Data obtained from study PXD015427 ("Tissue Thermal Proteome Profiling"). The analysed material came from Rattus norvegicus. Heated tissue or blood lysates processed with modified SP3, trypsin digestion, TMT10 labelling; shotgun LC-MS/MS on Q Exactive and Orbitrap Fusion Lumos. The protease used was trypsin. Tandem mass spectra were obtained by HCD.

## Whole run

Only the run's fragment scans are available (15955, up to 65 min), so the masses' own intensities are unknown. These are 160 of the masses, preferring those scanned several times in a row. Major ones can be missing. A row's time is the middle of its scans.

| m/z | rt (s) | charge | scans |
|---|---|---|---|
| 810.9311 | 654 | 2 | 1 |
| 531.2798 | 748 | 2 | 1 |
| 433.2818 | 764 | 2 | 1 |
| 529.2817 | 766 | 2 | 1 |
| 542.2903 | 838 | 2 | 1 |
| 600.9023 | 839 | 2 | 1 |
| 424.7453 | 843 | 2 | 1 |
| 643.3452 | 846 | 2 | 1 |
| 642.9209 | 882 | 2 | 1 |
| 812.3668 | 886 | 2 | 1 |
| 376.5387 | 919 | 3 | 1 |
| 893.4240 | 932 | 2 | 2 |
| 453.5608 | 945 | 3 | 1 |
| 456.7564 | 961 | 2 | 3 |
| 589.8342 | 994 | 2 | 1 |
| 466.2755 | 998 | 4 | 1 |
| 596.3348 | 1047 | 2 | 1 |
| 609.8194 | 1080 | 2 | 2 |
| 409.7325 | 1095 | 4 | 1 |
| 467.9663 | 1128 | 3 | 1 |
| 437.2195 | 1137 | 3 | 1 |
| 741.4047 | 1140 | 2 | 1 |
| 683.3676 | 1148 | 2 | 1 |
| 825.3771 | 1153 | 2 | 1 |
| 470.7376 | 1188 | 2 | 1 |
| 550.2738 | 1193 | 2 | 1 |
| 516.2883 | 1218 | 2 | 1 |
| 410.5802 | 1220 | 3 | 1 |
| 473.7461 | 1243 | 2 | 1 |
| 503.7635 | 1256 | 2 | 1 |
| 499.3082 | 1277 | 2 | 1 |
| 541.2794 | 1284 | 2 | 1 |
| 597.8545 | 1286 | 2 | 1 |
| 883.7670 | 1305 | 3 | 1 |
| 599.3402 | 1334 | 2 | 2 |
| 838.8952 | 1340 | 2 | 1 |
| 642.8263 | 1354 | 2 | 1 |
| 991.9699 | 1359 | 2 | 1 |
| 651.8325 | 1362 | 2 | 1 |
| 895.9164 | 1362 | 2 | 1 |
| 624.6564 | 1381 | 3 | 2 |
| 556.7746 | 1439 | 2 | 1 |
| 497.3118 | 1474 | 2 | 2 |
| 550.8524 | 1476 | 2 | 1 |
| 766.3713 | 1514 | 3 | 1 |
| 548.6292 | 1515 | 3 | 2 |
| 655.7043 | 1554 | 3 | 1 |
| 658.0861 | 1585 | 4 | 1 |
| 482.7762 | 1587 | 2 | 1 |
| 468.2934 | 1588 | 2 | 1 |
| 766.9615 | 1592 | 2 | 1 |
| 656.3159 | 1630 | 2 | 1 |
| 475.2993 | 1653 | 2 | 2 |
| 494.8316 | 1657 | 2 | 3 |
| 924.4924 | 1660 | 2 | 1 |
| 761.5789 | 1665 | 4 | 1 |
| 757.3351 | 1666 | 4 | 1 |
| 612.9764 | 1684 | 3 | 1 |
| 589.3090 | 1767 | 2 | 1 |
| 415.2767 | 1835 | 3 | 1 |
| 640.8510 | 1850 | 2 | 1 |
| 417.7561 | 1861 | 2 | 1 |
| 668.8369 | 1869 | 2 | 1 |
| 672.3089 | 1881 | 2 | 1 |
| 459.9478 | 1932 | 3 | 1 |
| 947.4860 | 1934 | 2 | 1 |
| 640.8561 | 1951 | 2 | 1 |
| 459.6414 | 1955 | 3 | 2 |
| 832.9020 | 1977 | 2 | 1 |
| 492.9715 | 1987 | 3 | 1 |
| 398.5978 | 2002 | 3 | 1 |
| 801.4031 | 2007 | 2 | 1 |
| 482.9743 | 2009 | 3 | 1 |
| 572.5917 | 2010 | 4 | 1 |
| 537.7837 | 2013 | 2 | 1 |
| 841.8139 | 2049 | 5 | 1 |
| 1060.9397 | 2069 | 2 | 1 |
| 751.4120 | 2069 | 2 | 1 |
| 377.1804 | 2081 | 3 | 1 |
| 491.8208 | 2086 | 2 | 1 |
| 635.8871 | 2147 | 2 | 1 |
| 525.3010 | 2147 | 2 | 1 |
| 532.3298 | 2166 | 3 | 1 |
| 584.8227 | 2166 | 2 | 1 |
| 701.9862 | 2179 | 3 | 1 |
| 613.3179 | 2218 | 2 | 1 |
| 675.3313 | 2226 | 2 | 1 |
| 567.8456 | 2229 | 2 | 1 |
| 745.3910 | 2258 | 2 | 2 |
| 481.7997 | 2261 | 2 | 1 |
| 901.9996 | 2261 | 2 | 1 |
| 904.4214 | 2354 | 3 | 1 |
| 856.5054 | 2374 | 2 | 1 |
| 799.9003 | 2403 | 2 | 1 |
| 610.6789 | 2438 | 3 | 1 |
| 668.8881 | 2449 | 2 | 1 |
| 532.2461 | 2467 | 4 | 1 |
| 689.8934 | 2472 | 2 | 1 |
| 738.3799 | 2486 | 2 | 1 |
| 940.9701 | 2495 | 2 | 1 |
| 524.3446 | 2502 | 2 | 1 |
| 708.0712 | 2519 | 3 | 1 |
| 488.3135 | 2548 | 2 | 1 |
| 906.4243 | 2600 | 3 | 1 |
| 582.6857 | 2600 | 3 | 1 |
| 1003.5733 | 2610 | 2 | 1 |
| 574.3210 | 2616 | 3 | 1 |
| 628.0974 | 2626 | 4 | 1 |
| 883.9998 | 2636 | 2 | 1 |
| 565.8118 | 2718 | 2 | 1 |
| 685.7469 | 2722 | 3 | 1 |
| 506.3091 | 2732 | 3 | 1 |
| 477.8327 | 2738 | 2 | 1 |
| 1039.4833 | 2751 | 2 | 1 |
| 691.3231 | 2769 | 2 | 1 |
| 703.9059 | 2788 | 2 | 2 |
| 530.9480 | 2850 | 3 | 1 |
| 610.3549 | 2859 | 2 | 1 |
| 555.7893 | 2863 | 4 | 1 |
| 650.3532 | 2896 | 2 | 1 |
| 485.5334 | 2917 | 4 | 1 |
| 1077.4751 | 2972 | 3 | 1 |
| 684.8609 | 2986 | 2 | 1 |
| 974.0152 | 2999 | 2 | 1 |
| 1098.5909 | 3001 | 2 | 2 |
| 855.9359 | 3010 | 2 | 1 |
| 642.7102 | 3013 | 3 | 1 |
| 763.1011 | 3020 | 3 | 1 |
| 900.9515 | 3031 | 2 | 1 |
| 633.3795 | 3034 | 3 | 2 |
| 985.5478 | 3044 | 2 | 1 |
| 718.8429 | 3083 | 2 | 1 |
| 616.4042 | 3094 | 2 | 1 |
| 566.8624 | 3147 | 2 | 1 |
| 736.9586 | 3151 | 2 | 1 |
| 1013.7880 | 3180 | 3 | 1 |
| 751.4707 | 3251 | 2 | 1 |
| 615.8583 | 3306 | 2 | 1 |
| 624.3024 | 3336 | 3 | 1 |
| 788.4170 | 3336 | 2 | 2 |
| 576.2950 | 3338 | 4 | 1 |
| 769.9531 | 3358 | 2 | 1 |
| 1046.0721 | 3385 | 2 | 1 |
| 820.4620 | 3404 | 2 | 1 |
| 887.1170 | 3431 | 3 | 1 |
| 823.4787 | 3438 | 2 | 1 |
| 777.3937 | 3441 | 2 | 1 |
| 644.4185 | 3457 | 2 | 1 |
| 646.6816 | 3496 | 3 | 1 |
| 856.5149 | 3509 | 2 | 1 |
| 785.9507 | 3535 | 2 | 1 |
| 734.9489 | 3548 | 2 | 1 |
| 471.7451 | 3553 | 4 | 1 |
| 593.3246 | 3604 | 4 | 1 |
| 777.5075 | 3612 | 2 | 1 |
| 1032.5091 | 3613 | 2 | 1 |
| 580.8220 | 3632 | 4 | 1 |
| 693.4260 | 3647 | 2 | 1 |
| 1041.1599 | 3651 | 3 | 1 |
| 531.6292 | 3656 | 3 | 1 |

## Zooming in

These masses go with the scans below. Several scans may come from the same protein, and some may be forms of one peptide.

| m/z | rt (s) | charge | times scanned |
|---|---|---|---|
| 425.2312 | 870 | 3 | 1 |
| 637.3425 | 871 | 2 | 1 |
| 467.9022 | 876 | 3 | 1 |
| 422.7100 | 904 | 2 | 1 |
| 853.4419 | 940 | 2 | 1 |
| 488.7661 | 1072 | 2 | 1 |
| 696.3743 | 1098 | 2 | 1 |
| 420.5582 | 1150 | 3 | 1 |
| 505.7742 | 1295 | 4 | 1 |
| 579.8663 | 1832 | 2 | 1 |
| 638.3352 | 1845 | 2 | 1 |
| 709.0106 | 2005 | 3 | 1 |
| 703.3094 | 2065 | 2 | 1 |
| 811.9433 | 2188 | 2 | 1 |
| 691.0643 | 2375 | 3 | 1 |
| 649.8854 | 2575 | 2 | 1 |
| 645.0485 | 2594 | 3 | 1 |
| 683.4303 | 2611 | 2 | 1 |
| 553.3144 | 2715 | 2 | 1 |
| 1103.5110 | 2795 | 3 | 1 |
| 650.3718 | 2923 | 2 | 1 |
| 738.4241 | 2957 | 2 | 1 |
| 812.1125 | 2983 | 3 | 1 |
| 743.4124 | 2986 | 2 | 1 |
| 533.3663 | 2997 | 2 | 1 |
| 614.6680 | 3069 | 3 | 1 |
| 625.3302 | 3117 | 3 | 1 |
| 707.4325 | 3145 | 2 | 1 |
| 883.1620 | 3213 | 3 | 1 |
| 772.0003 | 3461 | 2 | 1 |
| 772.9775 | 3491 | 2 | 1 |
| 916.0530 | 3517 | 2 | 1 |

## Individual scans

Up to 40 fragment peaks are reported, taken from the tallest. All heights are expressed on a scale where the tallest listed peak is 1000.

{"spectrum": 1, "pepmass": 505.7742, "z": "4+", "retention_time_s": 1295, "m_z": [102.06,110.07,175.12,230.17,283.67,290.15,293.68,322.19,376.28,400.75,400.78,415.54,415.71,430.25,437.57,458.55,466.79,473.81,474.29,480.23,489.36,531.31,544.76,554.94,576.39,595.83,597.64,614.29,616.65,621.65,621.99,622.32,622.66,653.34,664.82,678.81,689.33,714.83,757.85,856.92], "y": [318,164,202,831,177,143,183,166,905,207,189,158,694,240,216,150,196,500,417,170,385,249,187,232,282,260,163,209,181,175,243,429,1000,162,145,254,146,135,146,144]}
ID: [TMT6plex]-AEREDEEREASLK[TMT6plex]
Chance of being right: 0.99
Other possibilities: n/a
From: Kinesin family member 13B (Kif13b, A0ABK0LK29)
Fragment annotation: {"y1 +K[TMT6plex]": 376.28, "y2 +L": 489.36, "y3 +S": 576.39, "y6^2 +REA": 466.79, "y7^2 +E": 531.31, "y8^2 +E": 595.83, "y9^2 +D": 653.34, "b2 +[TMT6plex]-AE": 430.25, "b3^2 +R": 293.68, "b5^2 +ED": 415.71, "b6^2 +E": 480.23, "b7^2 +E": 544.76, "b8^3 +R": 415.54, "b9^3 +E": 458.55, "b8-NH3^2": 614.29, "b9-NH3^2": 678.81, "b11-NH3^2": 757.85, "immonium E": 102.06, "tag ion": 230.17}

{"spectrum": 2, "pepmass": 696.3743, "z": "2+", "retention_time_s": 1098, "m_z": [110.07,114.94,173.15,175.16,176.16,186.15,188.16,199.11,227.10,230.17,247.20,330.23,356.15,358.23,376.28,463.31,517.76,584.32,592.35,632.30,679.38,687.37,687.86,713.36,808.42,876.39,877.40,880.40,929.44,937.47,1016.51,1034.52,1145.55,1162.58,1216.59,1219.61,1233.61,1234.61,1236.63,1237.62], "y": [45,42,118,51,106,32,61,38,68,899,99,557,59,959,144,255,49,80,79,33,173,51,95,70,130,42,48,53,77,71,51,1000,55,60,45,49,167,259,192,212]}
ID: [TMT6plex]-QPEESESK[TMT6plex]
Chance of being right: 0.99
Other possibilities: n/a
From: Protein SON (Son, F1MAQ7)
Fragment annotation: {"y1 +K[TMT6plex]": 376.28, "y2 +S": 463.31, "y3 +E": 592.35, "y4 +S": 679.38, "y5 +E": 808.42, "y6 +E": 937.47, "y7 +P": 1034.52, "y7^2": 517.76, "b1 +[TMT6plex]-Q": 358.23, "b3 +PE": 584.32, "b4 +E": 713.36, "b6 +SE": 929.44, "y7-H2O": 1016.51, "a1": 330.23, "precursor-H2O^2": 687.37, "precursor-NH3^2": 687.86, "internal PE-CO": 199.11, "internal PE": 227.10, "internal PEE": 356.15, "tag ion": 230.17}

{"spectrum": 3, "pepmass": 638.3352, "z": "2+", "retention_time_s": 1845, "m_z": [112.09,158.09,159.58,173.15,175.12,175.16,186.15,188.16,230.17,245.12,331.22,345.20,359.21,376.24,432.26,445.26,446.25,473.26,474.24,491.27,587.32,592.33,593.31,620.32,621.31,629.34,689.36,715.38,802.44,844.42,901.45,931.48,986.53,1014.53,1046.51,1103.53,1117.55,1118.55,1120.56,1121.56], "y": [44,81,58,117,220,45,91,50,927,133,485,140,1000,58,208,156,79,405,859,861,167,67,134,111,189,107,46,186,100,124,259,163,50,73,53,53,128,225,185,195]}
ID: [TMT6plex]-DELQEGLSR
Chance of being right: 0.90
Other possibilities: n/a
From: Rab GTPase-binding effector protein 2 (Rabep2, Q62835)
Fragment annotation: {"y1 +R": 175.12, "y4 +GLS": 432.26, "y6 +QE": 689.36, "y7 +L": 802.44, "y8 +E": 931.48, "b1 +[TMT6plex]-D": 345.20, "b2 +E": 474.24, "b3 +L": 587.32, "b4 +Q": 715.38, "b5 +E": 844.42, "b6 +G": 901.45, "b7 +L": 1014.53, "y1-NH3": 158.09, "y2-NH3": 245.12, "a2": 446.25, "a7": 986.53, "precursor-H2O^2": 629.34, "immonium R-NH3": 112.09, "tag ion": 230.17}

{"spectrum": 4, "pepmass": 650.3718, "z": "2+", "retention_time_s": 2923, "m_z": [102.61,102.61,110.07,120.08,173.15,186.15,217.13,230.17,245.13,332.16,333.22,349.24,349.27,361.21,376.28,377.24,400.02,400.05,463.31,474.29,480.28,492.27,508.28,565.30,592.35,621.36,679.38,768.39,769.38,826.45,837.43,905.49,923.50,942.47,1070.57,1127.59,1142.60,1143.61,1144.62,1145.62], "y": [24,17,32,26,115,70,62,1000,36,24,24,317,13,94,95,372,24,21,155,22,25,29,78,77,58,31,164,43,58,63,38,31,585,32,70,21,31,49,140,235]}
ID: [TMT6plex]-FPFSESK[TMT6plex]
Chance of being right: 0.99
Other possibilities: n/a
From: Schlafen family member 1 (Slfn1, A0A8I6GJB8)
Fragment annotation: {"y1 +K[TMT6plex]": 376.28, "y2 +S": 463.31, "y3 +E": 592.35, "y4 +S": 679.38, "y5 +F": 826.45, "y6 +P": 923.50, "b1 +[TMT6plex]-F": 377.24, "b2 +P": 474.29, "b3 +F": 621.36, "b5 +SE": 837.43, "y6-H2O": 905.49, "a1": 349.24, "internal PF-CO": 217.13, "internal PF": 245.13, "internal PFS": 332.16, "immonium F": 120.08, "tag ion": 230.17}

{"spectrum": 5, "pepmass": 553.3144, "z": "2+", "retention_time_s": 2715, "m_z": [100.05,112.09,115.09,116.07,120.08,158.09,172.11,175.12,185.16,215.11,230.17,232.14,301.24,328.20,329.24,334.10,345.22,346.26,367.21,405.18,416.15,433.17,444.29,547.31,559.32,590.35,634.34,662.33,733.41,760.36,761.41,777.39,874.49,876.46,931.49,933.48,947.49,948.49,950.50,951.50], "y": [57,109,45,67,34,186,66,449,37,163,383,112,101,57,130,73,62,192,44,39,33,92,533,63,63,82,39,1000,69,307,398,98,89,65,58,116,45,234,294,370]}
ID: [TMT6plex]-VW[Dioxidation]DVIGR
Chance of being right: 0.90
Other possibilities: n/a
From: Copper chaperone for superoxide dismutase (Ccs, Q9JK72)
Fragment annotation: {"y1 +R": 175.12, "y2 +G": 232.14, "y3 +I": 345.22, "y4 +V": 444.29, "y5 +D": 559.32, "y6 +W[Dioxidation]": 777.39, "b1 +[TMT6plex]-V": 329.24, "b2 +W[Dioxidation]": 547.31, "b3 +D": 662.33, "b4 +V": 761.41, "b5 +I": 874.49, "y1-NH3": 158.09, "y2-NH3": 215.11, "y3-NH3": 328.20, "y6-NH3": 760.36, "a1": 301.24, "a3": 634.34, "a4": 733.41, "internal W[Dioxidation]D": 334.10, "internal W[Dioxidation]DV": 433.17, "immonium R-NH3": 112.09, "tag ion": 230.17}

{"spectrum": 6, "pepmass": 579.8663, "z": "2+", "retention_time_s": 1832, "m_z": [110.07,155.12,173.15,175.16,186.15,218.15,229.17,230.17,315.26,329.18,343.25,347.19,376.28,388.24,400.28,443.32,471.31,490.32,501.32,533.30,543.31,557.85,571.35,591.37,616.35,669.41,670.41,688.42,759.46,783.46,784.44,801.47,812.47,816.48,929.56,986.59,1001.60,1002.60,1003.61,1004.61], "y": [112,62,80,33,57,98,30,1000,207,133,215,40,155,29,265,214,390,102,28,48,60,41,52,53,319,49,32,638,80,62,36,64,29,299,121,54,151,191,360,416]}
ID: [TMT6plex]-LGAPTNK[TMT6plex]
Chance of being right: 0.99
Other possibilities: n/a
From: Chitinase-3-like protein 1 (Chi3l1, Q9WTV1)
Fragment annotation: {"y1 +K[TMT6plex]": 376.28, "y2 +N": 490.32, "y3 +T": 591.37, "y4 +P": 688.42, "y5 +A": 759.46, "y6 +G": 816.48, "b1 +[TMT6plex]-L": 343.25, "b2 +G": 400.28, "b3 +A": 471.31, "b5 +PT": 669.41, "b6 +N": 783.46, "y4-H2O": 670.41, "a1": 315.26, "a3": 443.32, "precursor-NH3^2": 571.35, "tag ion": 230.17}

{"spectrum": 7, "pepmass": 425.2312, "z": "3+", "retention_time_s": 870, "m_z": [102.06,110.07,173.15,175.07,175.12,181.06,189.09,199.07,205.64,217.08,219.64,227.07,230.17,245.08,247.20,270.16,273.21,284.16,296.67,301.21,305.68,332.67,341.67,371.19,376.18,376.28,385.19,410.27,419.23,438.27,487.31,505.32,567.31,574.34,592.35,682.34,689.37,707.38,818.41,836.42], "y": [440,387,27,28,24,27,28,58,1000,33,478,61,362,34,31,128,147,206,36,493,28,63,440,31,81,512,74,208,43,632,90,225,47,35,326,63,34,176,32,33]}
ID: [TMT6plex]-AHEDSEK[TMT6plex]
Chance of being right: 0.99
Other possibilities: n/a
From: Rab GTPase-binding effector protein 2 (Rabep2, Q62835)
Fragment annotation: {"y1 +K[TMT6plex]": 376.28, "y2 +E": 505.32, "y3 +S": 592.35, "y4 +D": 707.38, "y5 +E": 836.42, "b1 +[TMT6plex]-A": 301.21, "b2 +H": 438.27, "b2^2": 219.64, "b3 +E": 567.31, "b3^2": 284.16, "b4 +D": 682.34, "b4^2": 341.67, "b5^2 +S": 385.19, "y2-H2O": 487.31, "y3-H2O": 574.34, "y4-H2O": 689.37, "y5-H2O": 818.41, "b4-H2O^2": 332.67, "b5-H2O^2": 376.18, "a1": 273.21, "a2": 410.27, "precursor-H2O^3": 419.23, "internal SE-CO": 189.09, "internal SE-H2O": 199.07, "internal SE": 217.08, "internal ED-H2O": 227.07, "internal ED": 245.08, "immonium E": 102.06, "immonium H": 110.07, "tag ion": 230.17}

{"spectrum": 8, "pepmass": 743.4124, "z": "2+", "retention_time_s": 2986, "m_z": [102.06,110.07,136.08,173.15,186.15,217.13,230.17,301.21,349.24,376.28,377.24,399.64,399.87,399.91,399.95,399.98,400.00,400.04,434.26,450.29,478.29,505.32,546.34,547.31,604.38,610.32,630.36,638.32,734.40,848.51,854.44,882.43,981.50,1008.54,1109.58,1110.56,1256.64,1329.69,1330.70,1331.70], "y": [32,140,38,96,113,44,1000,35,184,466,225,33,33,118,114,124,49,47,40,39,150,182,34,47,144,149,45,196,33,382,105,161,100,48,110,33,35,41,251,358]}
ID: [TMT6plex]-FTC[Carbamidomethyl]PFVEK[TMT6plex]
Chance of being right: 0.99
Other possibilities: n/a
From: Phosphatidylinositol transfer protein, membrane-associated 2 (Pitpnm2, A0A8I6AUE0)
Fragment annotation: {"y1 +K[TMT6plex]": 376.28, "y2 +E": 505.32, "y3 +V": 604.38, "y5 +PF": 848.51, "y6 +C[Carbamidomethyl]": 1008.54, "y7 +T": 1109.58, "b1 +[TMT6plex]-F": 377.24, "b2 +T": 478.29, "b3 +C[Carbamidomethyl]": 638.32, "b5 +PF": 882.43, "b6 +V": 981.50, "a1": 349.24, "a2": 450.29, "a3": 610.32, "a5": 854.44, "precursor-H2O^2": 734.40, "immonium E": 102.06, "tag ion": 230.17}

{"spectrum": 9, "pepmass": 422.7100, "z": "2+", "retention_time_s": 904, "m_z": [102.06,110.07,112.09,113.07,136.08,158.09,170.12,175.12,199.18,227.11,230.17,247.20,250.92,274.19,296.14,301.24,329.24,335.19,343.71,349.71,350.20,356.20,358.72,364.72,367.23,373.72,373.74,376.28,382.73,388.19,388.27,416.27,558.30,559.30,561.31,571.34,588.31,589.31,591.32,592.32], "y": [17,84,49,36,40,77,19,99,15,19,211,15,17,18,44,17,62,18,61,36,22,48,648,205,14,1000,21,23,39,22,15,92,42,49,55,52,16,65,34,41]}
ID: no reliable match

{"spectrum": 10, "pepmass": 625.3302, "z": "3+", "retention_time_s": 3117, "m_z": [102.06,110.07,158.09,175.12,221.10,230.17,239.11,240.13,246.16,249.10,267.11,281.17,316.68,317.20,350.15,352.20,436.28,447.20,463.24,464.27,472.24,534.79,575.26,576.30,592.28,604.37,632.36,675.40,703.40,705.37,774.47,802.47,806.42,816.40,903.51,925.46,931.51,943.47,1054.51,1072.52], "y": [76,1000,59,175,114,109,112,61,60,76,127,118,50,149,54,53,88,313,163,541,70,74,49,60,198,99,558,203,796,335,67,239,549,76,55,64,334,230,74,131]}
ID: [TMT6plex]-SFPAAVEHTIQW[Dioxidation]AR
Chance of being right: 0.90
Other possibilities: n/a
From: Ubiquitin-like modifier activating enzyme 6 (Uba6, A0ABK0LTY5)
Fragment annotation: {"y1 +R": 175.12, "y2 +A": 246.16, "y4 +QW[Dioxidation]": 592.28, "y5 +I": 705.37, "y6 +T": 806.42, "y7 +H": 943.47, "y7^2": 472.24, "y8 +E": 1072.52, "b1 +[TMT6plex]-S": 317.20, "b2 +F": 464.27, "b4 +PA": 632.36, "b5 +A": 703.40, "b6 +V": 802.47, "b7 +E": 931.51, "b8^2 +H": 534.79, "y1-NH3": 158.09, "y3-NH3": 447.20, "y4-NH3": 575.26, "y7-H2O": 925.46, "y7-H2O^2": 463.24, "y8-H2O": 1054.51, "b9-H2O^2": 576.30, "a2": 436.28, "a4": 604.37, "a5": 675.40, "a6": 774.47, "a7": 903.51, "internal HT-H2O": 221.10, "internal HT": 239.11, "internal PAA": 240.13, "internal EH-H2O": 249.10, "internal EH": 267.11, "immonium E": 102.06, "immonium H": 110.07, "tag ion": 230.17}

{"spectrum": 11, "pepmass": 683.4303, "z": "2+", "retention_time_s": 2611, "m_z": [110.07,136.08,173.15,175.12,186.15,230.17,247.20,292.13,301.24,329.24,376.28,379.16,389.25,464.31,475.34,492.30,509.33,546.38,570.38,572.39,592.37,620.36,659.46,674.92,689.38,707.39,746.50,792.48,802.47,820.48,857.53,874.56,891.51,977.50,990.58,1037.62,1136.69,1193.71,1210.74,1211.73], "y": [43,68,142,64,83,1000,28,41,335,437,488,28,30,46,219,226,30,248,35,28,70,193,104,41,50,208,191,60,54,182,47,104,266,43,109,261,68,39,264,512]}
ID: [TMT6plex]-VYQSLAVK[TMT6plex]
Chance of being right: 0.99
Other possibilities: n/a
From: Antigen peptide transporter 1 (Tap1, P36370)
Fragment annotation: {"y1 +K[TMT6plex]": 376.28, "y2 +V": 475.34, "y3 +A": 546.38, "y4 +L": 659.46, "y5 +S": 746.50, "y6 +Q": 874.56, "y7 +Y": 1037.62, "b1 +[TMT6plex]-V": 329.24, "b2 +Y": 492.30, "b3 +Q": 620.36, "b4 +S": 707.39, "b5 +L": 820.48, "b6 +A": 891.51, "b7 +V": 990.58, "y6-NH3": 857.53, "b4-H2O": 689.38, "b5-H2O": 802.47, "a1": 301.24, "a2": 464.31, "a3": 592.37, "a5": 792.48, "precursor-NH3^2": 674.92, "internal YQ": 292.13, "internal YQS": 379.16, "immonium Y": 136.08, "tag ion": 230.17}

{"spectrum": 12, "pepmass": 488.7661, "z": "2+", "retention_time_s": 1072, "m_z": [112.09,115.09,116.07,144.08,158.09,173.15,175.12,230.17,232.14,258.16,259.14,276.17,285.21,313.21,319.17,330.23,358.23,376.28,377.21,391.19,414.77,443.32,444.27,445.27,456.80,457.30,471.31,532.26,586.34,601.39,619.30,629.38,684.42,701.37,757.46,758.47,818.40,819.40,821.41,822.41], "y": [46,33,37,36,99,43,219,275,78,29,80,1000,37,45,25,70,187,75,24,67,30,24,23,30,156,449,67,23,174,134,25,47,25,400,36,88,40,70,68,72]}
ID: [TMT6plex]-GADLDTR
Chance of being right: 0.85
Other possibilities: something else, 0.15
From: Netrin receptor UNC5A (Unc5a, O08721)
Fragment annotation: {"y1 +R": 175.12, "y2 +T": 276.17, "y3 +D": 391.19, "y5 +DL": 619.30, "b2 +[TMT6plex]-GA": 358.23, "b4 +DL": 586.34, "b5 +D": 701.37, "y1-NH3": 158.09, "y2-H2O": 258.16, "y2-NH3": 259.14, "a2": 330.23, "immonium R-NH3": 112.09, "tag ion": 230.17}

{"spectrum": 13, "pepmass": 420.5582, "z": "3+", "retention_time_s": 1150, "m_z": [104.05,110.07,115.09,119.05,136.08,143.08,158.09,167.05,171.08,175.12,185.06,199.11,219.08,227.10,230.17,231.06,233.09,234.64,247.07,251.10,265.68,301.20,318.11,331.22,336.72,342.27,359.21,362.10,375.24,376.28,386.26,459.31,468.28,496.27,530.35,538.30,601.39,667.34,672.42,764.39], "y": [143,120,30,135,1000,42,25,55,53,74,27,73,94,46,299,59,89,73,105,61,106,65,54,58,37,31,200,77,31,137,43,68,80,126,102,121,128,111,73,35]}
ID: [TMT6plex]-EHPEYTVR
Chance of being right: 0.99
Other possibilities: n/a
From: Tyrosine-protein phosphatase non-receptor type 7 (Ptpn7, P49445)
Fragment annotation: {"y1 +R": 175.12, "y3 +TV": 375.24, "y4 +Y": 538.30, "y5 +E": 667.34, "y6 +P": 764.39, "b1 +[TMT6plex]-E": 359.21, "b2 +H": 496.27, "y1-NH3": 158.09, "a1": 331.22, "a2": 468.28, "internal PE-CO": 199.11, "internal PE": 227.10, "immonium H": 110.07, "immonium Y": 136.08, "tag ion": 230.17}

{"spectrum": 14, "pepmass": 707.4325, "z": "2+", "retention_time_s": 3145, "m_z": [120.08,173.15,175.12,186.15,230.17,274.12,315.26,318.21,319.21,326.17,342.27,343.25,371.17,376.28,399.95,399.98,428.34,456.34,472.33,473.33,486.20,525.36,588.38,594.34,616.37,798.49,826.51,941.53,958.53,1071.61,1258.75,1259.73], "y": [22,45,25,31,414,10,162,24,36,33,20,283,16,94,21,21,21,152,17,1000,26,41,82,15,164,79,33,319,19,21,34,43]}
ID: [TMT6plex]-ILC[Carbamidomethyl]PLDPK[TMT6plex]
Chance of being right: 0.99
Other possibilities: n/a
From: tRNA:m(4)X modification enzyme TRM13 (Trmt13, B2GV29)
Fragment annotation: {"y1 +K[TMT6plex]": 376.28, "y2 +P": 473.33, "y5 +PLD": 798.49, "y6 +C[Carbamidomethyl]": 958.53, "y7 +L": 1071.61, "b1 +[TMT6plex]-I": 343.25, "b2 +L": 456.34, "b3 +C[Carbamidomethyl]": 616.37, "b5 +PL": 826.51, "b6 +D": 941.53, "a1": 315.26, "a2": 428.34, "a3": 588.38, "internal LC[Carbamidomethyl]": 274.12, "internal PLD": 326.17, "internal LC[Carbamidomethyl]P": 371.17, "internal C[Carbamidomethyl]PLD": 486.20, "tag ion": 230.17}

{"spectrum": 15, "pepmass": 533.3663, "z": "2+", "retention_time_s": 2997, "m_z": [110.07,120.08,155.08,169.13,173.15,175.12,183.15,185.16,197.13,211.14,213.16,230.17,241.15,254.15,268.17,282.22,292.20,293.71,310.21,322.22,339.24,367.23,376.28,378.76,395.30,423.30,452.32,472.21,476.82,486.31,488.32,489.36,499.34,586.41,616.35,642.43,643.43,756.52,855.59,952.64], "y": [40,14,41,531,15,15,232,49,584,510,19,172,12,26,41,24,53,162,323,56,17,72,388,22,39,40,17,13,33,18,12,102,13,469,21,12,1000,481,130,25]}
ID: IPVIGPLK[TMT6plex]
Chance of being right: 0.99
Other possibilities: n/a
From: Lysosomal phospholipase A and acyltransferase (Pla2g15, Q675A5)
Fragment annotation: {"y1 +K[TMT6plex]": 376.28, "y2 +L": 489.36, "y3 +P": 586.41, "y4 +G": 643.43, "y4^2": 322.22, "y5 +I": 756.52, "y5^2": 378.76, "y6 +V": 855.59, "y7 +P": 952.64, "y7^2": 476.82, "b2 +IP": 211.14, "b3 +V": 310.21, "b4 +I": 423.30, "b3-H2O": 292.20, "a2": 183.15, "a3": 282.22, "a4": 395.30, "internal GP": 155.08, "internal PV-CO": 169.13, "internal VI-CO": 185.16, "internal PV": 197.13, "internal VI": 213.16, "internal IGP": 268.17, "internal PVIG": 367.23, "tag ion": 230.17}

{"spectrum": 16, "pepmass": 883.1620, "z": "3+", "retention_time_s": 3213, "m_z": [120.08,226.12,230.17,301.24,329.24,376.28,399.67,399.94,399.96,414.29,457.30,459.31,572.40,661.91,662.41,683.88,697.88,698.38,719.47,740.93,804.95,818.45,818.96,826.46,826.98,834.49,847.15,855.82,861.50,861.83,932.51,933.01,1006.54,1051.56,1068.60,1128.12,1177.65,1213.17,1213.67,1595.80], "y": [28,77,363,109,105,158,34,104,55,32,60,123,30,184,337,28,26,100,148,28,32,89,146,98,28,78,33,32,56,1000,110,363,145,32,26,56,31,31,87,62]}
ID: [TMT6plex]-VQTERPQPQTLQLDFLM[Oxidation]K[TMT6plex] picked at isotope +1
Chance of being right: 0.45
Other possibilities: [TMT6plex]-VQTERPQPQ[Deamidated]TLQLDFLM[Oxidation]K[TMT6plex], 0.10; [TMT6plex]-VQTERPQPQTLQ[Deamidated]LDFLM[Oxidation]K[TMT6plex], 0.05; something else, 0.40
From: Dynactin subunit 6 (Dctn6, A0A8I5Y4I3), if the peptide is right
Fragment annotation (top candidate): {"y1 +K[TMT6plex]": 376.28, "b1 +[TMT6plex]-V": 329.24, "b2 +Q": 457.30, "b7": 1068.60, "b10^2 +PQT": 697.88, "b12^2 +LQ": 818.45, "b14^2 +LD": 932.51, "y2-CH4SO": 459.31, "y3-CH4SO": 572.40, "y4-CH4SO": 719.47, "y5-CH4SO": 834.49, "b5-NH3": 826.46, "b7-NH3": 1051.56, "a1": 301.24, "precursor-CH4SO^3": 861.50, "immonium F": 120.08, "tag ion": 230.17, "b10^2 M+1": 698.38, "b12^2 M+1": 818.96, "precursor-CH4SO^3 M+1": 861.83, "b14^2 M+1": 933.01}

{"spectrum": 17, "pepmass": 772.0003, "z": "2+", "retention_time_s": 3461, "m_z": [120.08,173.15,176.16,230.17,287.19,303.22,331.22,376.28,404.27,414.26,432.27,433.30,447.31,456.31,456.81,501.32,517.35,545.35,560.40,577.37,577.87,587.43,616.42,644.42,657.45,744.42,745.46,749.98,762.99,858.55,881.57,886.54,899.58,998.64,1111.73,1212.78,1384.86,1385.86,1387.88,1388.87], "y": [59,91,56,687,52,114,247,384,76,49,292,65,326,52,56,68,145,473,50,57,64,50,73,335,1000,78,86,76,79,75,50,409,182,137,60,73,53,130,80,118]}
ID: [TMT6plex]-TTLVELPIAK[TMT6plex]
Chance of being right: 0.99
Other possibilities: n/a
From: Protein SON (Son, F1MAQ7)
Fragment annotation: {"y1 +K[TMT6plex]": 376.28, "y2 +A": 447.31, "y3 +I": 560.40, "y4 +P": 657.45, "y6 +EL": 899.58, "y7 +V": 998.64, "y8 +L": 1111.73, "y9 +T": 1212.78, "b1 +[TMT6plex]-T": 331.22, "b2 +T": 432.27, "b3 +L": 545.35, "b4 +V": 644.42, "b6 +EL": 886.54, "y6-H2O": 881.57, "b2-H2O": 414.26, "a1": 303.22, "a2": 404.27, "a3": 517.35, "a4": 616.42, "a6": 858.55, "precursor-H2O^2": 762.99, "tag ion": 230.17}

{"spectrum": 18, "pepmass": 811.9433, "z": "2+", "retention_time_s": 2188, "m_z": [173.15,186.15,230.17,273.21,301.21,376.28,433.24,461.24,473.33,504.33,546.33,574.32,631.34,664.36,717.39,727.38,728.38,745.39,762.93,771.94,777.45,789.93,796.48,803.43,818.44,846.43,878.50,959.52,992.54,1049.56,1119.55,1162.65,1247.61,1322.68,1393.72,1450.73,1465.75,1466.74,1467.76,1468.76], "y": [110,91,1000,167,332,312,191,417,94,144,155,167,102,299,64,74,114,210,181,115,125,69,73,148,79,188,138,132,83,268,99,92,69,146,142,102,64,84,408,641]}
ID: [TMT6plex]-AC[Carbamidomethyl]IGNTLC[Carbamidomethyl]QK[TMT6plex]
Chance of being right: 0.99
Other possibilities: n/a
From: Ubiquitin-like modifier activating enzyme 6 (Uba6, A0ABK0LTY5)
Fragment annotation: {"y1 +K[TMT6plex]": 376.28, "y2 +Q": 504.33, "y3 +C[Carbamidomethyl]": 664.36, "y4 +L": 777.45, "y5 +T": 878.50, "y6 +N": 992.54, "y7 +G": 1049.56, "y8 +I": 1162.65, "y9 +C[Carbamidomethyl]": 1322.68, "b1 +[TMT6plex]-A": 301.21, "b2 +C[Carbamidomethyl]": 461.24, "b3 +I": 574.32, "b4 +G": 631.34, "b5 +N": 745.39, "b6 +T": 846.43, "b7 +L": 959.52, "b8 +C[Carbamidomethyl]": 1119.55, "b9 +Q": 1247.61, "b5-H2O": 727.38, "a1": 273.21, "a2": 433.24, "a3": 546.33, "a5": 717.39, "a6": 818.44, "precursor-NH3^2": 803.43, "tag ion": 230.17}

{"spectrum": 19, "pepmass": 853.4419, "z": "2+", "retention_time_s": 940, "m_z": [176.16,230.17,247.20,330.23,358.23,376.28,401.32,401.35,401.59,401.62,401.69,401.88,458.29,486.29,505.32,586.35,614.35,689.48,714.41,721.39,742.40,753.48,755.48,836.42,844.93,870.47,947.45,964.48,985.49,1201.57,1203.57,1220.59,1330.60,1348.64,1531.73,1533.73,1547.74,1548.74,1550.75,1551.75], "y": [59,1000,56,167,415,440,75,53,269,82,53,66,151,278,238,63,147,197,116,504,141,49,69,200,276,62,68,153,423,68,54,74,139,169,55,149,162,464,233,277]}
ID: [TMT6plex]-QQQQQDSEEK[TMT6plex]
Chance of being right: 0.99
Other possibilities: n/a
From: Rab GTPase-binding effector protein 2 (Rabep2, Q62835)
Fragment annotation: {"y1 +K[TMT6plex]": 376.28, "y2 +E": 505.32, "y4 +SE": 721.39, "y5 +D": 836.42, "y6 +Q": 964.48, "y8 +QQ": 1220.59, "b1 +[TMT6plex]-Q": 358.23, "b2 +Q": 486.29, "b3 +Q": 614.35, "b4 +Q": 742.40, "b5 +Q": 870.47, "b6 +D": 985.49, "b8 +SE": 1201.57, "b9 +E": 1330.60, "y6-NH3": 947.45, "y8-NH3": 1203.57, "a1": 330.23, "a2": 458.29, "a3": 586.35, "a4": 714.41, "precursor-NH3^2": 844.93, "tag ion": 230.17}

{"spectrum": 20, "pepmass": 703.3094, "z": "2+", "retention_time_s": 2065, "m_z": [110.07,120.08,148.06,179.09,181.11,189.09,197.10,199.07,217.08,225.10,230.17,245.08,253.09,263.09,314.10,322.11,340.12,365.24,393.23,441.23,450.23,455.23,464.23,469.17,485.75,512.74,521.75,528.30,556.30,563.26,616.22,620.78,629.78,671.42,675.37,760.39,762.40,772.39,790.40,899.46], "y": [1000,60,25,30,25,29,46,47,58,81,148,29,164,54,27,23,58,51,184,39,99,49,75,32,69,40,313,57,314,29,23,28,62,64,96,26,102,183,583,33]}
ID: [TMT6plex]-YYFSHDTDE
Chance of being right: 0.99
Other possibilities: n/a
From: Ubiquitin-like modifier activating enzyme 6 (Uba6, A0ABK0LTY5)
Fragment annotation: {"y1 +E": 148.06, "y2 +D": 263.09, "y5 +HDT": 616.22, "b1 +[TMT6plex]-Y": 393.23, "b2 +Y": 556.30, "b4 +FS": 790.40, "b5^2 +H": 464.23, "b6^2 +D": 521.75, "b8^2 +TD": 629.78, "y2-H2O": 245.08, "b4-H2O": 772.39, "b5-H2O^2": 455.23, "b6-H2O^2": 512.74, "b7-H2O^2": 563.26, "b8-H2O^2": 620.78, "a1": 365.24, "a2": 528.30, "a3": 675.37, "a4": 762.40, "internal DT-CO": 189.09, "internal SH-CO": 197.10, "internal DT-H2O": 199.07, "internal DT": 217.08, "internal SH": 225.10, "internal HD": 253.09, "internal SHD-H2O": 322.11, "internal SHD": 340.12, "internal HDTD": 469.17, "immonium H": 110.07, "immonium F": 120.08, "tag ion": 230.17}

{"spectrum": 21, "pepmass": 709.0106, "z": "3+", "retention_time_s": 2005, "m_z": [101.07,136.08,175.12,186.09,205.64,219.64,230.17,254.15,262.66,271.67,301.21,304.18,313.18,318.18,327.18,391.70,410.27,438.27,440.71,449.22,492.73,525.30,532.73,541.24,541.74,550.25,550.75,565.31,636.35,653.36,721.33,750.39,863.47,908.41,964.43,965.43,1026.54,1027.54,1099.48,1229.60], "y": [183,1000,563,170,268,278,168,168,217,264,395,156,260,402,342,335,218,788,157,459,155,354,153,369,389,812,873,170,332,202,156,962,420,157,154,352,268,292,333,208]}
ID: [TMT6plex]-AHSQEDSDYINANYIR
Chance of being right: 0.99
Other possibilities: n/a
From: Tyrosine-protein phosphatase non-receptor type 7 (Ptpn7, P49445)
Fragment annotation: {"y1 +R": 175.12, "y4 +NYI": 565.31, "y5 +A": 636.35, "y6 +N": 750.39, "y7 +I": 863.47, "y8 +Y": 1026.54, "b1 +[TMT6plex]-A": 301.21, "b2 +H": 438.27, "b2^2": 219.64, "b3 +S": 525.30, "b4 +Q": 653.36, "b4^2": 327.18, "b5^2 +E": 391.70, "b6^2 +D": 449.22, "b7^2 +S": 492.73, "b8 +D": 1099.48, "b8^2": 550.25, "b3-H2O^2": 254.15, "b4-H2O^2": 318.18, "b6-NH3^2": 440.71, "b8-H2O^2": 541.24, "a2": 410.27, "internal NA": 186.09, "immonium Q": 101.07, "immonium Y": 136.08, "tag ion": 230.17, "b8-H2O^2 M+1": 541.74, "b8^2 M+1": 550.75, "y8 M+1": 1027.54}

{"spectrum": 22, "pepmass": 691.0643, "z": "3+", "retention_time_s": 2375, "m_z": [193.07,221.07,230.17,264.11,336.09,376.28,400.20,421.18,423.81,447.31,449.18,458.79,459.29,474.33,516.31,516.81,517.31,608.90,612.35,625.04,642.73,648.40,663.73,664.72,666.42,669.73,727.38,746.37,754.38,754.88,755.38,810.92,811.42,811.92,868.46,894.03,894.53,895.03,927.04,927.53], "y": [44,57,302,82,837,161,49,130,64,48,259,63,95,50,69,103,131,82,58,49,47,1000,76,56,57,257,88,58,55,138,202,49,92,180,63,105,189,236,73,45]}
ID: [TMT6plex]-M[Oxidation]ALDDM[Oxidation]VSTLK[TMT6plex]K[TMT6plex]
Chance of being right: 0.90
Other possibilities: n/a
From: T-complex protein 1 subunit gamma (Cct3, Q6P502)
Fragment annotation: {"y1 +K[TMT6plex]": 376.28, "y3^2 +LK[TMT6plex]": 423.81, "y4^2 +T": 474.33, "b4-CH4SO": 612.35, "b5-CH4SO": 727.38, "precursor-CH4SO^3": 669.73, "tag ion": 230.17}

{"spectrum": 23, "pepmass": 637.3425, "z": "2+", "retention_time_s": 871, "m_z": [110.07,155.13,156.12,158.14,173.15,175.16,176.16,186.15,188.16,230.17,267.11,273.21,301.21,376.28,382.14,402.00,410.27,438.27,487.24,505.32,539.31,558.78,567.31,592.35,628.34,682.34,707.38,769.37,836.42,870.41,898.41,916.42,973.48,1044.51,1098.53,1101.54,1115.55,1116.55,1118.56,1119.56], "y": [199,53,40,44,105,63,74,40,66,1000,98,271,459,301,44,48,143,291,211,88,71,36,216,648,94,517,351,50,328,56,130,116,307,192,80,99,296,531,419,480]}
Same neutral mass as scan 7, in a different charge state and at about the same time. Shared peaks include that scan's b2, b3, b4, y1, y2, y3, y4 and y5.
ID: [TMT6plex]-AHEDSEK[TMT6plex]
Chance of being right: 0.99
Other possibilities: n/a
From: Rab GTPase-binding effector protein 2 (Rabep2, Q62835)
Fragment annotation: {"y1 +K[TMT6plex]": 376.28, "y2 +E": 505.32, "y3 +S": 592.35, "y4 +D": 707.38, "y5 +E": 836.42, "y6 +H": 973.48, "y6^2": 487.24, "b1 +[TMT6plex]-A": 301.21, "b2 +H": 438.27, "b3 +E": 567.31, "b4 +D": 682.34, "b5 +S": 769.37, "b6 +E": 898.41, "a1": 273.21, "a2": 410.27, "a3": 539.31, "a6": 870.41, "precursor-H2O^2": 628.34, "internal HE": 267.11, "internal HED": 382.14, "immonium H": 110.07, "tag ion": 230.17}

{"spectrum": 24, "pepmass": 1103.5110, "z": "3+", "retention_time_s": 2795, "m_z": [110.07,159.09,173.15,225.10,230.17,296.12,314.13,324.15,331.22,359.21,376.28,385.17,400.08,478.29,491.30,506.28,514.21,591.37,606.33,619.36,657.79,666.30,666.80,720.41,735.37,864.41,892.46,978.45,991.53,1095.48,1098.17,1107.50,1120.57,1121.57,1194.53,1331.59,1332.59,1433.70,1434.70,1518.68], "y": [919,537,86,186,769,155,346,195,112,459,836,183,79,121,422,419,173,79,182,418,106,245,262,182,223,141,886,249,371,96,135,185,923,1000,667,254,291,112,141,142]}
ID: [TMT6plex]-EFITGDVEPTDAESAWHSENEEDDK[TMT6plex]
Chance of being right: 0.99
Other possibilities: n/a
From: Nucleosome assembly protein 1-like 4 (Nap1l4, Q5U2Z3)
Fragment annotation: {"y1 +K[TMT6plex]": 376.28, "y2 +D": 491.30, "y3 +D": 606.33, "y4 +E": 735.37, "y5 +E": 864.41, "y6 +N": 978.45, "y7 +E": 1107.50, "y8 +S": 1194.53, "y9 +H": 1331.59, "y9^2": 666.30, "b1 +[TMT6plex]-E": 359.21, "b2 +F": 506.28, "b3 +I": 619.36, "b4 +T": 720.41, "b6 +GD": 892.46, "b7 +V": 991.53, "b8 +E": 1120.57, "b11 +PTD": 1433.70, "a1": 331.22, "a2": 478.29, "a3": 591.37, "internal HS": 225.10, "internal PTD-H2O": 296.12, "internal PTD": 314.13, "internal WH": 324.15, "internal PTDA": 385.17, "internal PTDAE": 514.21, "immonium H": 110.07, "immonium W": 159.09, "tag ion": 230.17, "y9^2 M+1": 666.80, "b8 M+1": 1121.57, "y9 M+1": 1332.59, "b11 M+1": 1434.70}

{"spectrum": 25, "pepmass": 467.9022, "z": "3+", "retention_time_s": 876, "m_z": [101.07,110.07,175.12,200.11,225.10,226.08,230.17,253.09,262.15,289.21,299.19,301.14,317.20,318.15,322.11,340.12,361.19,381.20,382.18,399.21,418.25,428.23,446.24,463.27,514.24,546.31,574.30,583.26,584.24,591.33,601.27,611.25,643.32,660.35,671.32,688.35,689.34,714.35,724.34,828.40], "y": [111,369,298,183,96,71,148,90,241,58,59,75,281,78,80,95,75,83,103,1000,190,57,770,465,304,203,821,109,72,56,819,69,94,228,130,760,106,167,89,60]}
ID: [TMT6plex]-SEQNLSDHSR
Chance of being right: 0.99
Other possibilities: n/a
From: Phytanoyl-CoA dioxygenase domain-containing protein 1 (Phyhd1, Q5BJP9)
Fragment annotation: {"y1 +R": 175.12, "y2 +S": 262.15, "y3 +H": 399.21, "y3^2": 200.11, "y4 +D": 514.24, "y5 +S": 601.27, "y5^2": 301.14, "y6 +L": 714.35, "y7 +N": 828.40, "b1 +[TMT6plex]-S": 317.20, "b2 +E": 446.24, "b3 +Q": 574.30, "b4 +N": 688.35, "y3-H2O": 381.20, "y3-NH3": 382.18, "y5-H2O": 583.26, "y5-NH3": 584.24, "b2-H2O": 428.23, "b4-NH3": 671.32, "a1": 289.21, "a2": 418.25, "a3": 546.31, "a4": 660.35, "internal HS": 225.10, "internal DH": 253.09, "internal SDH-H2O": 322.11, "internal SDH": 340.12, "immonium Q": 101.07, "immonium H": 110.07, "tag ion": 230.17}

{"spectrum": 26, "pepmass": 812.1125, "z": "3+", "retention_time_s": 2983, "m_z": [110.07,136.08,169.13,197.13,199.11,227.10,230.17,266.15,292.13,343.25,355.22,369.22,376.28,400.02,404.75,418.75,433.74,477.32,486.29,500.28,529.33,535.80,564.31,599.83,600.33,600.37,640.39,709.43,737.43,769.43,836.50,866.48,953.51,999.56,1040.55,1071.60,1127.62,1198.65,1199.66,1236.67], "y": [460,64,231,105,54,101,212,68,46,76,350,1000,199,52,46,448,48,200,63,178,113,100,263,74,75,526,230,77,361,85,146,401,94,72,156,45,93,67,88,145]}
ID: [TMT6plex]-LWAHVYAGAPVSSPEYTK[TMT6plex]
Chance of being right: 0.99
Other possibilities: n/a
From: Ubiquitin-conjugating enzyme E2 K (Ube2k, A0A8I6A356)
Fragment annotation: {"y1 +K[TMT6plex]": 376.28, "y2 +T": 477.32, "y3 +Y": 640.39, "y4 +E": 769.43, "y5 +P": 866.48, "y5^2": 433.74, "y6 +S": 953.51, "y7 +S": 1040.55, "y9 +PV": 1236.67, "b1 +[TMT6plex]-L": 343.25, "b2 +W": 529.33, "b3 +A": 600.37, "b4 +H": 737.43, "b4^2": 369.22, "b5 +V": 836.50, "b5^2": 418.75, "b6 +Y": 999.56, "b6^2": 500.28, "b7^2 +A": 535.80, "b8 +G": 1127.62, "b8^2": 564.31, "b9 +A": 1198.65, "b9^2": 599.83, "a4": 709.43, "internal PV-CO": 169.13, "internal PV": 197.13, "internal PE-CO": 199.11, "internal PE": 227.10, "internal YAG": 292.13, "immonium H": 110.07, "immonium Y": 136.08, "tag ion": 230.17, "b9^2 M+1": 600.33, "b9 M+1": 1199.66}

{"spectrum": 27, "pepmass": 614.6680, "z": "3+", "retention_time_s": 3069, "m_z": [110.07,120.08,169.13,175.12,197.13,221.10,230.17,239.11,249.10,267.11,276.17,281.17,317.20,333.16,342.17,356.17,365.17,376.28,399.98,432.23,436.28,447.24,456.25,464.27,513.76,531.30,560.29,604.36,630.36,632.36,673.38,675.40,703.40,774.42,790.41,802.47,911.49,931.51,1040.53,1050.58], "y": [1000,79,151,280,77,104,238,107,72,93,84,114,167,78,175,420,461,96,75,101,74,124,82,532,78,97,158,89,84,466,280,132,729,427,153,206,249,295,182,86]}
Relative to scan 10, this peptide measures about 31.99 Da lighter. Recurring here: scan 10's b1, b2, b4, b5, b6, b7 and y1. Moved by the same mass, divided by the ion's charge: that scan's y4 to 560.29, y5 to 673.38, y6 to 774.42, y7 to 911.49, y7^2 to 456.25.
ID: [TMT6plex]-SFPAAVEHTIQWAR
Chance of being right: 0.99
Other possibilities: n/a
From: Ubiquitin-like modifier activating enzyme 6 (Uba6, A0ABK0LTY5)
Fragment annotation: {"y1 +R": 175.12, "y3 +WA": 432.23, "y4 +Q": 560.29, "y5 +I": 673.38, "y6 +T": 774.42, "y7 +H": 911.49, "y7^2": 456.25, "y8 +E": 1040.53, "b1 +[TMT6plex]-S": 317.20, "b2 +F": 464.27, "b4 +PA": 632.36, "b5 +A": 703.40, "b6 +V": 802.47, "b7 +E": 931.51, "y7-H2O^2": 447.24, "b12-NH3^2": 790.41, "a2": 436.28, "a4": 604.36, "a5": 675.40, "internal HT-H2O": 221.10, "internal HT": 239.11, "internal EH-H2O": 249.10, "internal EH": 267.11, "immonium H": 110.07, "immonium F": 120.08, "tag ion": 230.17}

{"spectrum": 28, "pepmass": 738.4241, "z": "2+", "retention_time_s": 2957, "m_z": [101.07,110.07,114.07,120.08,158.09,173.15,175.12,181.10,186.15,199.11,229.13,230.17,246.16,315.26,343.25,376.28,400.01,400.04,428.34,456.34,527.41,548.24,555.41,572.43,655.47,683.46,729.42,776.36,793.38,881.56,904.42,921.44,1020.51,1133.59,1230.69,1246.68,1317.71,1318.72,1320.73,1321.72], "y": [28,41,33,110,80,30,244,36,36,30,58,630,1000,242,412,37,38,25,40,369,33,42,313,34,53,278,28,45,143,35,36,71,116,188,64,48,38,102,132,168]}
ID: [TMT6plex]-ILVQPTFSDAR
Chance of being right: 0.99
Other possibilities: n/a
From: Kinesin family member 13B (Kif13b, A0ABK0LK29)
Fragment annotation: {"y1 +R": 175.12, "y2 +A": 246.16, "y7": 793.38, "y8 +Q": 921.44, "y9 +V": 1020.51, "y10 +L": 1133.59, "b1 +[TMT6plex]-I": 343.25, "b2 +L": 456.34, "b3 +V": 555.41, "b4 +Q": 683.46, "b6 +PT": 881.56, "b9 +FSD": 1230.69, "y1-NH3": 158.09, "y2-NH3": 229.13, "y7-NH3": 776.36, "y8-NH3": 904.42, "a1": 315.26, "a2": 428.34, "a3": 527.41, "a4": 655.47, "precursor-H2O^2": 729.42, "internal PT-H2O": 181.10, "internal PT": 199.11, "internal PTFSD": 548.24, "immonium Q": 101.07, "immonium F": 120.08, "tag ion": 230.17}

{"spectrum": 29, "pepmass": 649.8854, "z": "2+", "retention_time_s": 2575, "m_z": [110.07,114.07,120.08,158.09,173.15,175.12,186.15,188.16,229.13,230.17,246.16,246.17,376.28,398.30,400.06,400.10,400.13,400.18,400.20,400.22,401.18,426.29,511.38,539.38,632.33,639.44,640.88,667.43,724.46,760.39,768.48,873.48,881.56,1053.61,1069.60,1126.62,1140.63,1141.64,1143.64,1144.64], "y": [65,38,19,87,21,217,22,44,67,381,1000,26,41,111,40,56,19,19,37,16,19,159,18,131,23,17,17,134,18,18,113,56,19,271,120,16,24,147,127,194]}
ID: [TMT6plex]-PVLQTIGDAR
Chance of being right: 0.99
Other possibilities: n/a
From: Neutral cholesterol ester hydrolase 1 (Nceh1, B2GV54)
Fragment annotation: {"y1 +R": 175.12, "y2 +A": 246.16, "y6": 632.33, "y7 +Q": 760.39, "y8 +L": 873.48, "b2 +[TMT6plex]-PV": 426.29, "b3 +L": 539.38, "b4 +Q": 667.43, "b5 +T": 768.48, "b6 +I": 881.56, "b8 +GD": 1053.61, "y1-NH3": 158.09, "y2-NH3": 229.13, "y4-NH3": 401.18, "a2": 398.30, "a3": 511.38, "a4": 639.44, "precursor-H2O^2": 640.88, "internal QTIG": 400.22, "tag ion": 230.17}

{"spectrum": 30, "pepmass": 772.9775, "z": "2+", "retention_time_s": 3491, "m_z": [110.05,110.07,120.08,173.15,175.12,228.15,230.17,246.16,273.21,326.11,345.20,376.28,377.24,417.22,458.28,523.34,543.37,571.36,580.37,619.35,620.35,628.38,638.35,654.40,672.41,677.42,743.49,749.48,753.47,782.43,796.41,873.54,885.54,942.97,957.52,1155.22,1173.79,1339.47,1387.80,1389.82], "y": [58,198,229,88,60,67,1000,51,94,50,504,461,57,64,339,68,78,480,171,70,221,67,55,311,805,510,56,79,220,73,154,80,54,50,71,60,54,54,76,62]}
ID: [TMT6plex]-DLLTVPPGFK[TMT6plex]
Chance of being right: 0.99
Other possibilities: n/a
From: SKI2 subunit of superkiller complex (Skic2, A0ABK0KVJ4)
Fragment annotation: {"y1 +K[TMT6plex]": 376.28, "y2 +F": 523.34, "y3 +G": 580.37, "y4 +P": 677.42, "y6 +VP": 873.54, "b1 +[TMT6plex]-D": 345.20, "b2 +L": 458.28, "b3 +L": 571.36, "b4 +T": 672.41, "b4-H2O": 654.40, "b5-H2O": 753.47, "a3": 543.37, "immonium F": 120.08, "tag ion": 230.17}

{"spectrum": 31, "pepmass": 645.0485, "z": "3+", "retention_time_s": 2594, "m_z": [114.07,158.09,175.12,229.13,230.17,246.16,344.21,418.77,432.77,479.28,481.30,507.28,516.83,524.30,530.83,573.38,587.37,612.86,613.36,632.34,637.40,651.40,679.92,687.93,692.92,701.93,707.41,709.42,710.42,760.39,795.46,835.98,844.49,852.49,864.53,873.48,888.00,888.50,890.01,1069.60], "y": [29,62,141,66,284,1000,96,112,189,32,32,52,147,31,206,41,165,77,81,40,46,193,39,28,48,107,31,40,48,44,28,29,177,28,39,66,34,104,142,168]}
Compared with scan 29, the neutral mass is about 634.37 Da heavier. The peaks in common include that scan's y1, y2, y6, y7 and y8.
ID: [TMT6plex]-NYK[TMT6plex]PVLQTIGDAR
Chance of being right: 0.99
Other possibilities: n/a
From: Neutral cholesterol ester hydrolase 1 (Nceh1, B2GV54)
Fragment annotation: {"y1 +R": 175.12, "y2 +A": 246.16, "y6": 632.34, "y7 +Q": 760.39, "y8 +L": 873.48, "y10 +PV": 1069.60, "y12^2 +YK[TMT6plex]": 795.46, "b1 +[TMT6plex]-N": 344.21, "b2 +Y": 507.28, "b3 +K[TMT6plex]": 864.53, "b3^2": 432.77, "b4^2 +P": 481.30, "b5^2 +V": 530.83, "b6^2 +L": 587.37, "b7^2 +Q": 651.40, "b8^2 +T": 701.93, "b11^2 +IGD": 844.49, "y1-NH3": 158.09, "y2-NH3": 229.13, "b8-H2O^2": 692.92, "b11-NH3^2": 835.98, "a2": 479.28, "tag ion": 230.17}

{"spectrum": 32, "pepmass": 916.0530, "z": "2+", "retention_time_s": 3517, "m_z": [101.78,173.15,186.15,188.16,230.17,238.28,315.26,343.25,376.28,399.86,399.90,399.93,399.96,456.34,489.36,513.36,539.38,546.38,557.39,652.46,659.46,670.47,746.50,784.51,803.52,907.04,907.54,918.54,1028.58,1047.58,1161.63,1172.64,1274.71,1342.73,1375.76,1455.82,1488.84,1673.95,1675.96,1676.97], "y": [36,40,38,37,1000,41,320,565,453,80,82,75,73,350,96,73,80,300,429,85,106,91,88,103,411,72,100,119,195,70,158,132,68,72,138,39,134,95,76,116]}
ID: [TMT6plex]-ILTINEDGSLGLK[TMT6plex]
Chance of being right: 0.99
Other possibilities: n/a
From: Zinc finger protein 148 (Znf148, Q62806)
Fragment annotation: {"y1 +K[TMT6plex]": 376.28, "y2 +L": 489.36, "y3 +G": 546.38, "y4 +L": 659.46, "y5 +S": 746.50, "y6 +G": 803.52, "y7 +D": 918.54, "y8 +E": 1047.58, "y9 +N": 1161.63, "y10 +I": 1274.71, "y11 +T": 1375.76, "y12 +L": 1488.84, "b1 +[TMT6plex]-I": 343.25, "b2 +L": 456.34, "b3 +T": 557.39, "b4 +I": 670.47, "b5 +N": 784.51, "b7 +ED": 1028.58, "b9 +GS": 1172.64, "b11 +LG": 1342.73, "b12 +L": 1455.82, "b3-H2O": 539.38, "b4-H2O": 652.46, "a1": 315.26, "precursor-H2O^2": 907.04, "precursor-NH3^2": 907.54, "tag ion": 230.17}

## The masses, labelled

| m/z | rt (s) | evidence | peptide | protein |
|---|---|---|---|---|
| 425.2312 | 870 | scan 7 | [TMT6plex]-AHEDSEK[TMT6plex] | Rabep2 |
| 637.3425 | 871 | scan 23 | [TMT6plex]-AHEDSEK[TMT6plex] | Rabep2 |
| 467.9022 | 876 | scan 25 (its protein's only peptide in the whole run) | [TMT6plex]-SEQNLSDHSR | Phyhd1 (rests on one peptide) |
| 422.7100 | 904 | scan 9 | unassigned | - |
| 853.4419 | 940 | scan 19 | [TMT6plex]-QQQQQDSEEK[TMT6plex] | Rabep2 |
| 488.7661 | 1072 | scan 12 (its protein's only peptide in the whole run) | [TMT6plex]-GADLDTR | Unc5a (rests on one peptide) |
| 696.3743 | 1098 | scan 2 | [TMT6plex]-QPEESESK[TMT6plex] | Son |
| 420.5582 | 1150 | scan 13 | [TMT6plex]-EHPEYTVR | Ptpn7 |
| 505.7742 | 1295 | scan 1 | [TMT6plex]-AEREDEEREASLK[TMT6plex] | Kif13b |
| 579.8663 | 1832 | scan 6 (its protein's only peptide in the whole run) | [TMT6plex]-LGAPTNK[TMT6plex] | Chi3l1 (rests on one peptide) |
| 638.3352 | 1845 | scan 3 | [TMT6plex]-DELQEGLSR | Rabep2 |
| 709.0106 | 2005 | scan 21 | [TMT6plex]-AHSQEDSDYINANYIR | Ptpn7 |
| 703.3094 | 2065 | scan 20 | [TMT6plex]-YYFSHDTDE | Uba6 |
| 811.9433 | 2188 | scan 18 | [TMT6plex]-AC[Carbamidomethyl]IGNTLC[Carbamidomethyl]QK[TMT6plex] | Uba6 |
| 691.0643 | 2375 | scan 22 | [TMT6plex]-M[Oxidation]ALDDM[Oxidation]VSTLK[TMT6plex]K[TMT6plex] | Cct3 |
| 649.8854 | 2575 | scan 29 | [TMT6plex]-PVLQTIGDAR | Nceh1 |
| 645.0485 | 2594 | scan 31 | [TMT6plex]-NYK[TMT6plex]PVLQTIGDAR | Nceh1 |
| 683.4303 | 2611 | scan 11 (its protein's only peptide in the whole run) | [TMT6plex]-VYQSLAVK[TMT6plex] | Tap1 (rests on one peptide) |
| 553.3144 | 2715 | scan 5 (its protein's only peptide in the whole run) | [TMT6plex]-VW[Dioxidation]DVIGR | Ccs (rests on one peptide) |
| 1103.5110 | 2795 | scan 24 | [TMT6plex]-EFITGDVEPTDAESAWHSENEEDDK[TMT6plex] | Nap1l4 |
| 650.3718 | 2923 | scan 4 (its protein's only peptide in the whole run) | [TMT6plex]-FPFSESK[TMT6plex] | Slfn1 (rests on one peptide) |
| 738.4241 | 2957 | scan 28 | [TMT6plex]-ILVQPTFSDAR | Kif13b |
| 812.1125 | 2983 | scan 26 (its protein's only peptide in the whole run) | [TMT6plex]-LWAHVYAGAPVSSPEYTK[TMT6plex] | Ube2k (rests on one peptide) |
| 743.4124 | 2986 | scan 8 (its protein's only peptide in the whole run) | [TMT6plex]-FTC[Carbamidomethyl]PFVEK[TMT6plex] | Pitpnm2 (rests on one peptide) |
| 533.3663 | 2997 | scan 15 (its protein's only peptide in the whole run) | IPVIGPLK[TMT6plex] | Pla2g15 (rests on one peptide) |
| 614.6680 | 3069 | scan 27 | [TMT6plex]-SFPAAVEHTIQWAR | Uba6 |
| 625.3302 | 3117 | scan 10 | [TMT6plex]-SFPAAVEHTIQW[Dioxidation]AR | Uba6 |
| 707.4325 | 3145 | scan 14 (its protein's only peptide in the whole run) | [TMT6plex]-ILC[Carbamidomethyl]PLDPK[TMT6plex] | Trmt13 (rests on one peptide) |
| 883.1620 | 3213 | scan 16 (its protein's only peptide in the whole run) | [TMT6plex]-VQTERPQPQTLQLDFLM[Oxidation]K[TMT6plex] picked at isotope +1 (only a guess) | Dctn6, if the peptide is right (rests on one peptide) |
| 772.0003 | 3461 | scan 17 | [TMT6plex]-TTLVELPIAK[TMT6plex] | Son |
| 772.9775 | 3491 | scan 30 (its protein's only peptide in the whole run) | [TMT6plex]-DLLTVPPGFK[TMT6plex] | Skic2 (rests on one peptide) |
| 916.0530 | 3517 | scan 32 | [TMT6plex]-ILTINEDGSLGLK[TMT6plex] | Znf148 |

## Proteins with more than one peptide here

- Scans 1 and 28: 2 peptides of Kinesin family member 13B (Kif13b, A0ABK0LK29). These scans cover residues 625-637 and 1560-1570 of its 1917 residues.
- Scans 2 and 17: 2 peptides of Protein SON (Son, F1MAQ7). These scans cover residues 132-139 and 287-296 of its 2446 residues.
- Scans 3, 7, 19 and 23: 3 peptides of Rab GTPase-binding effector protein 2 (Rabep2, Q62835). These scans cover residues 96-105, 132-138 and 299-307 of its 554 residues.
- Scans 10, 18, 20 and 27: 3 peptides of Ubiquitin-like modifier activating enzyme 6 (Uba6, A0ABK0LTY5). These scans cover residues 712-721, 893-906 and 1309-1317 of its 1317 residues.
- Scans 13 and 21: 2 peptides of Tyrosine-protein phosphatase non-receptor type 7 (Ptpn7, P49445). These scans cover residues 141-156 and 227-234 of its 359 residues.
- Scans 29 and 31: 2 peptides of Neutral cholesterol ester hydrolase 1 (Nceh1, B2GV54). These scans cover residues 299-311 of its 408 residues.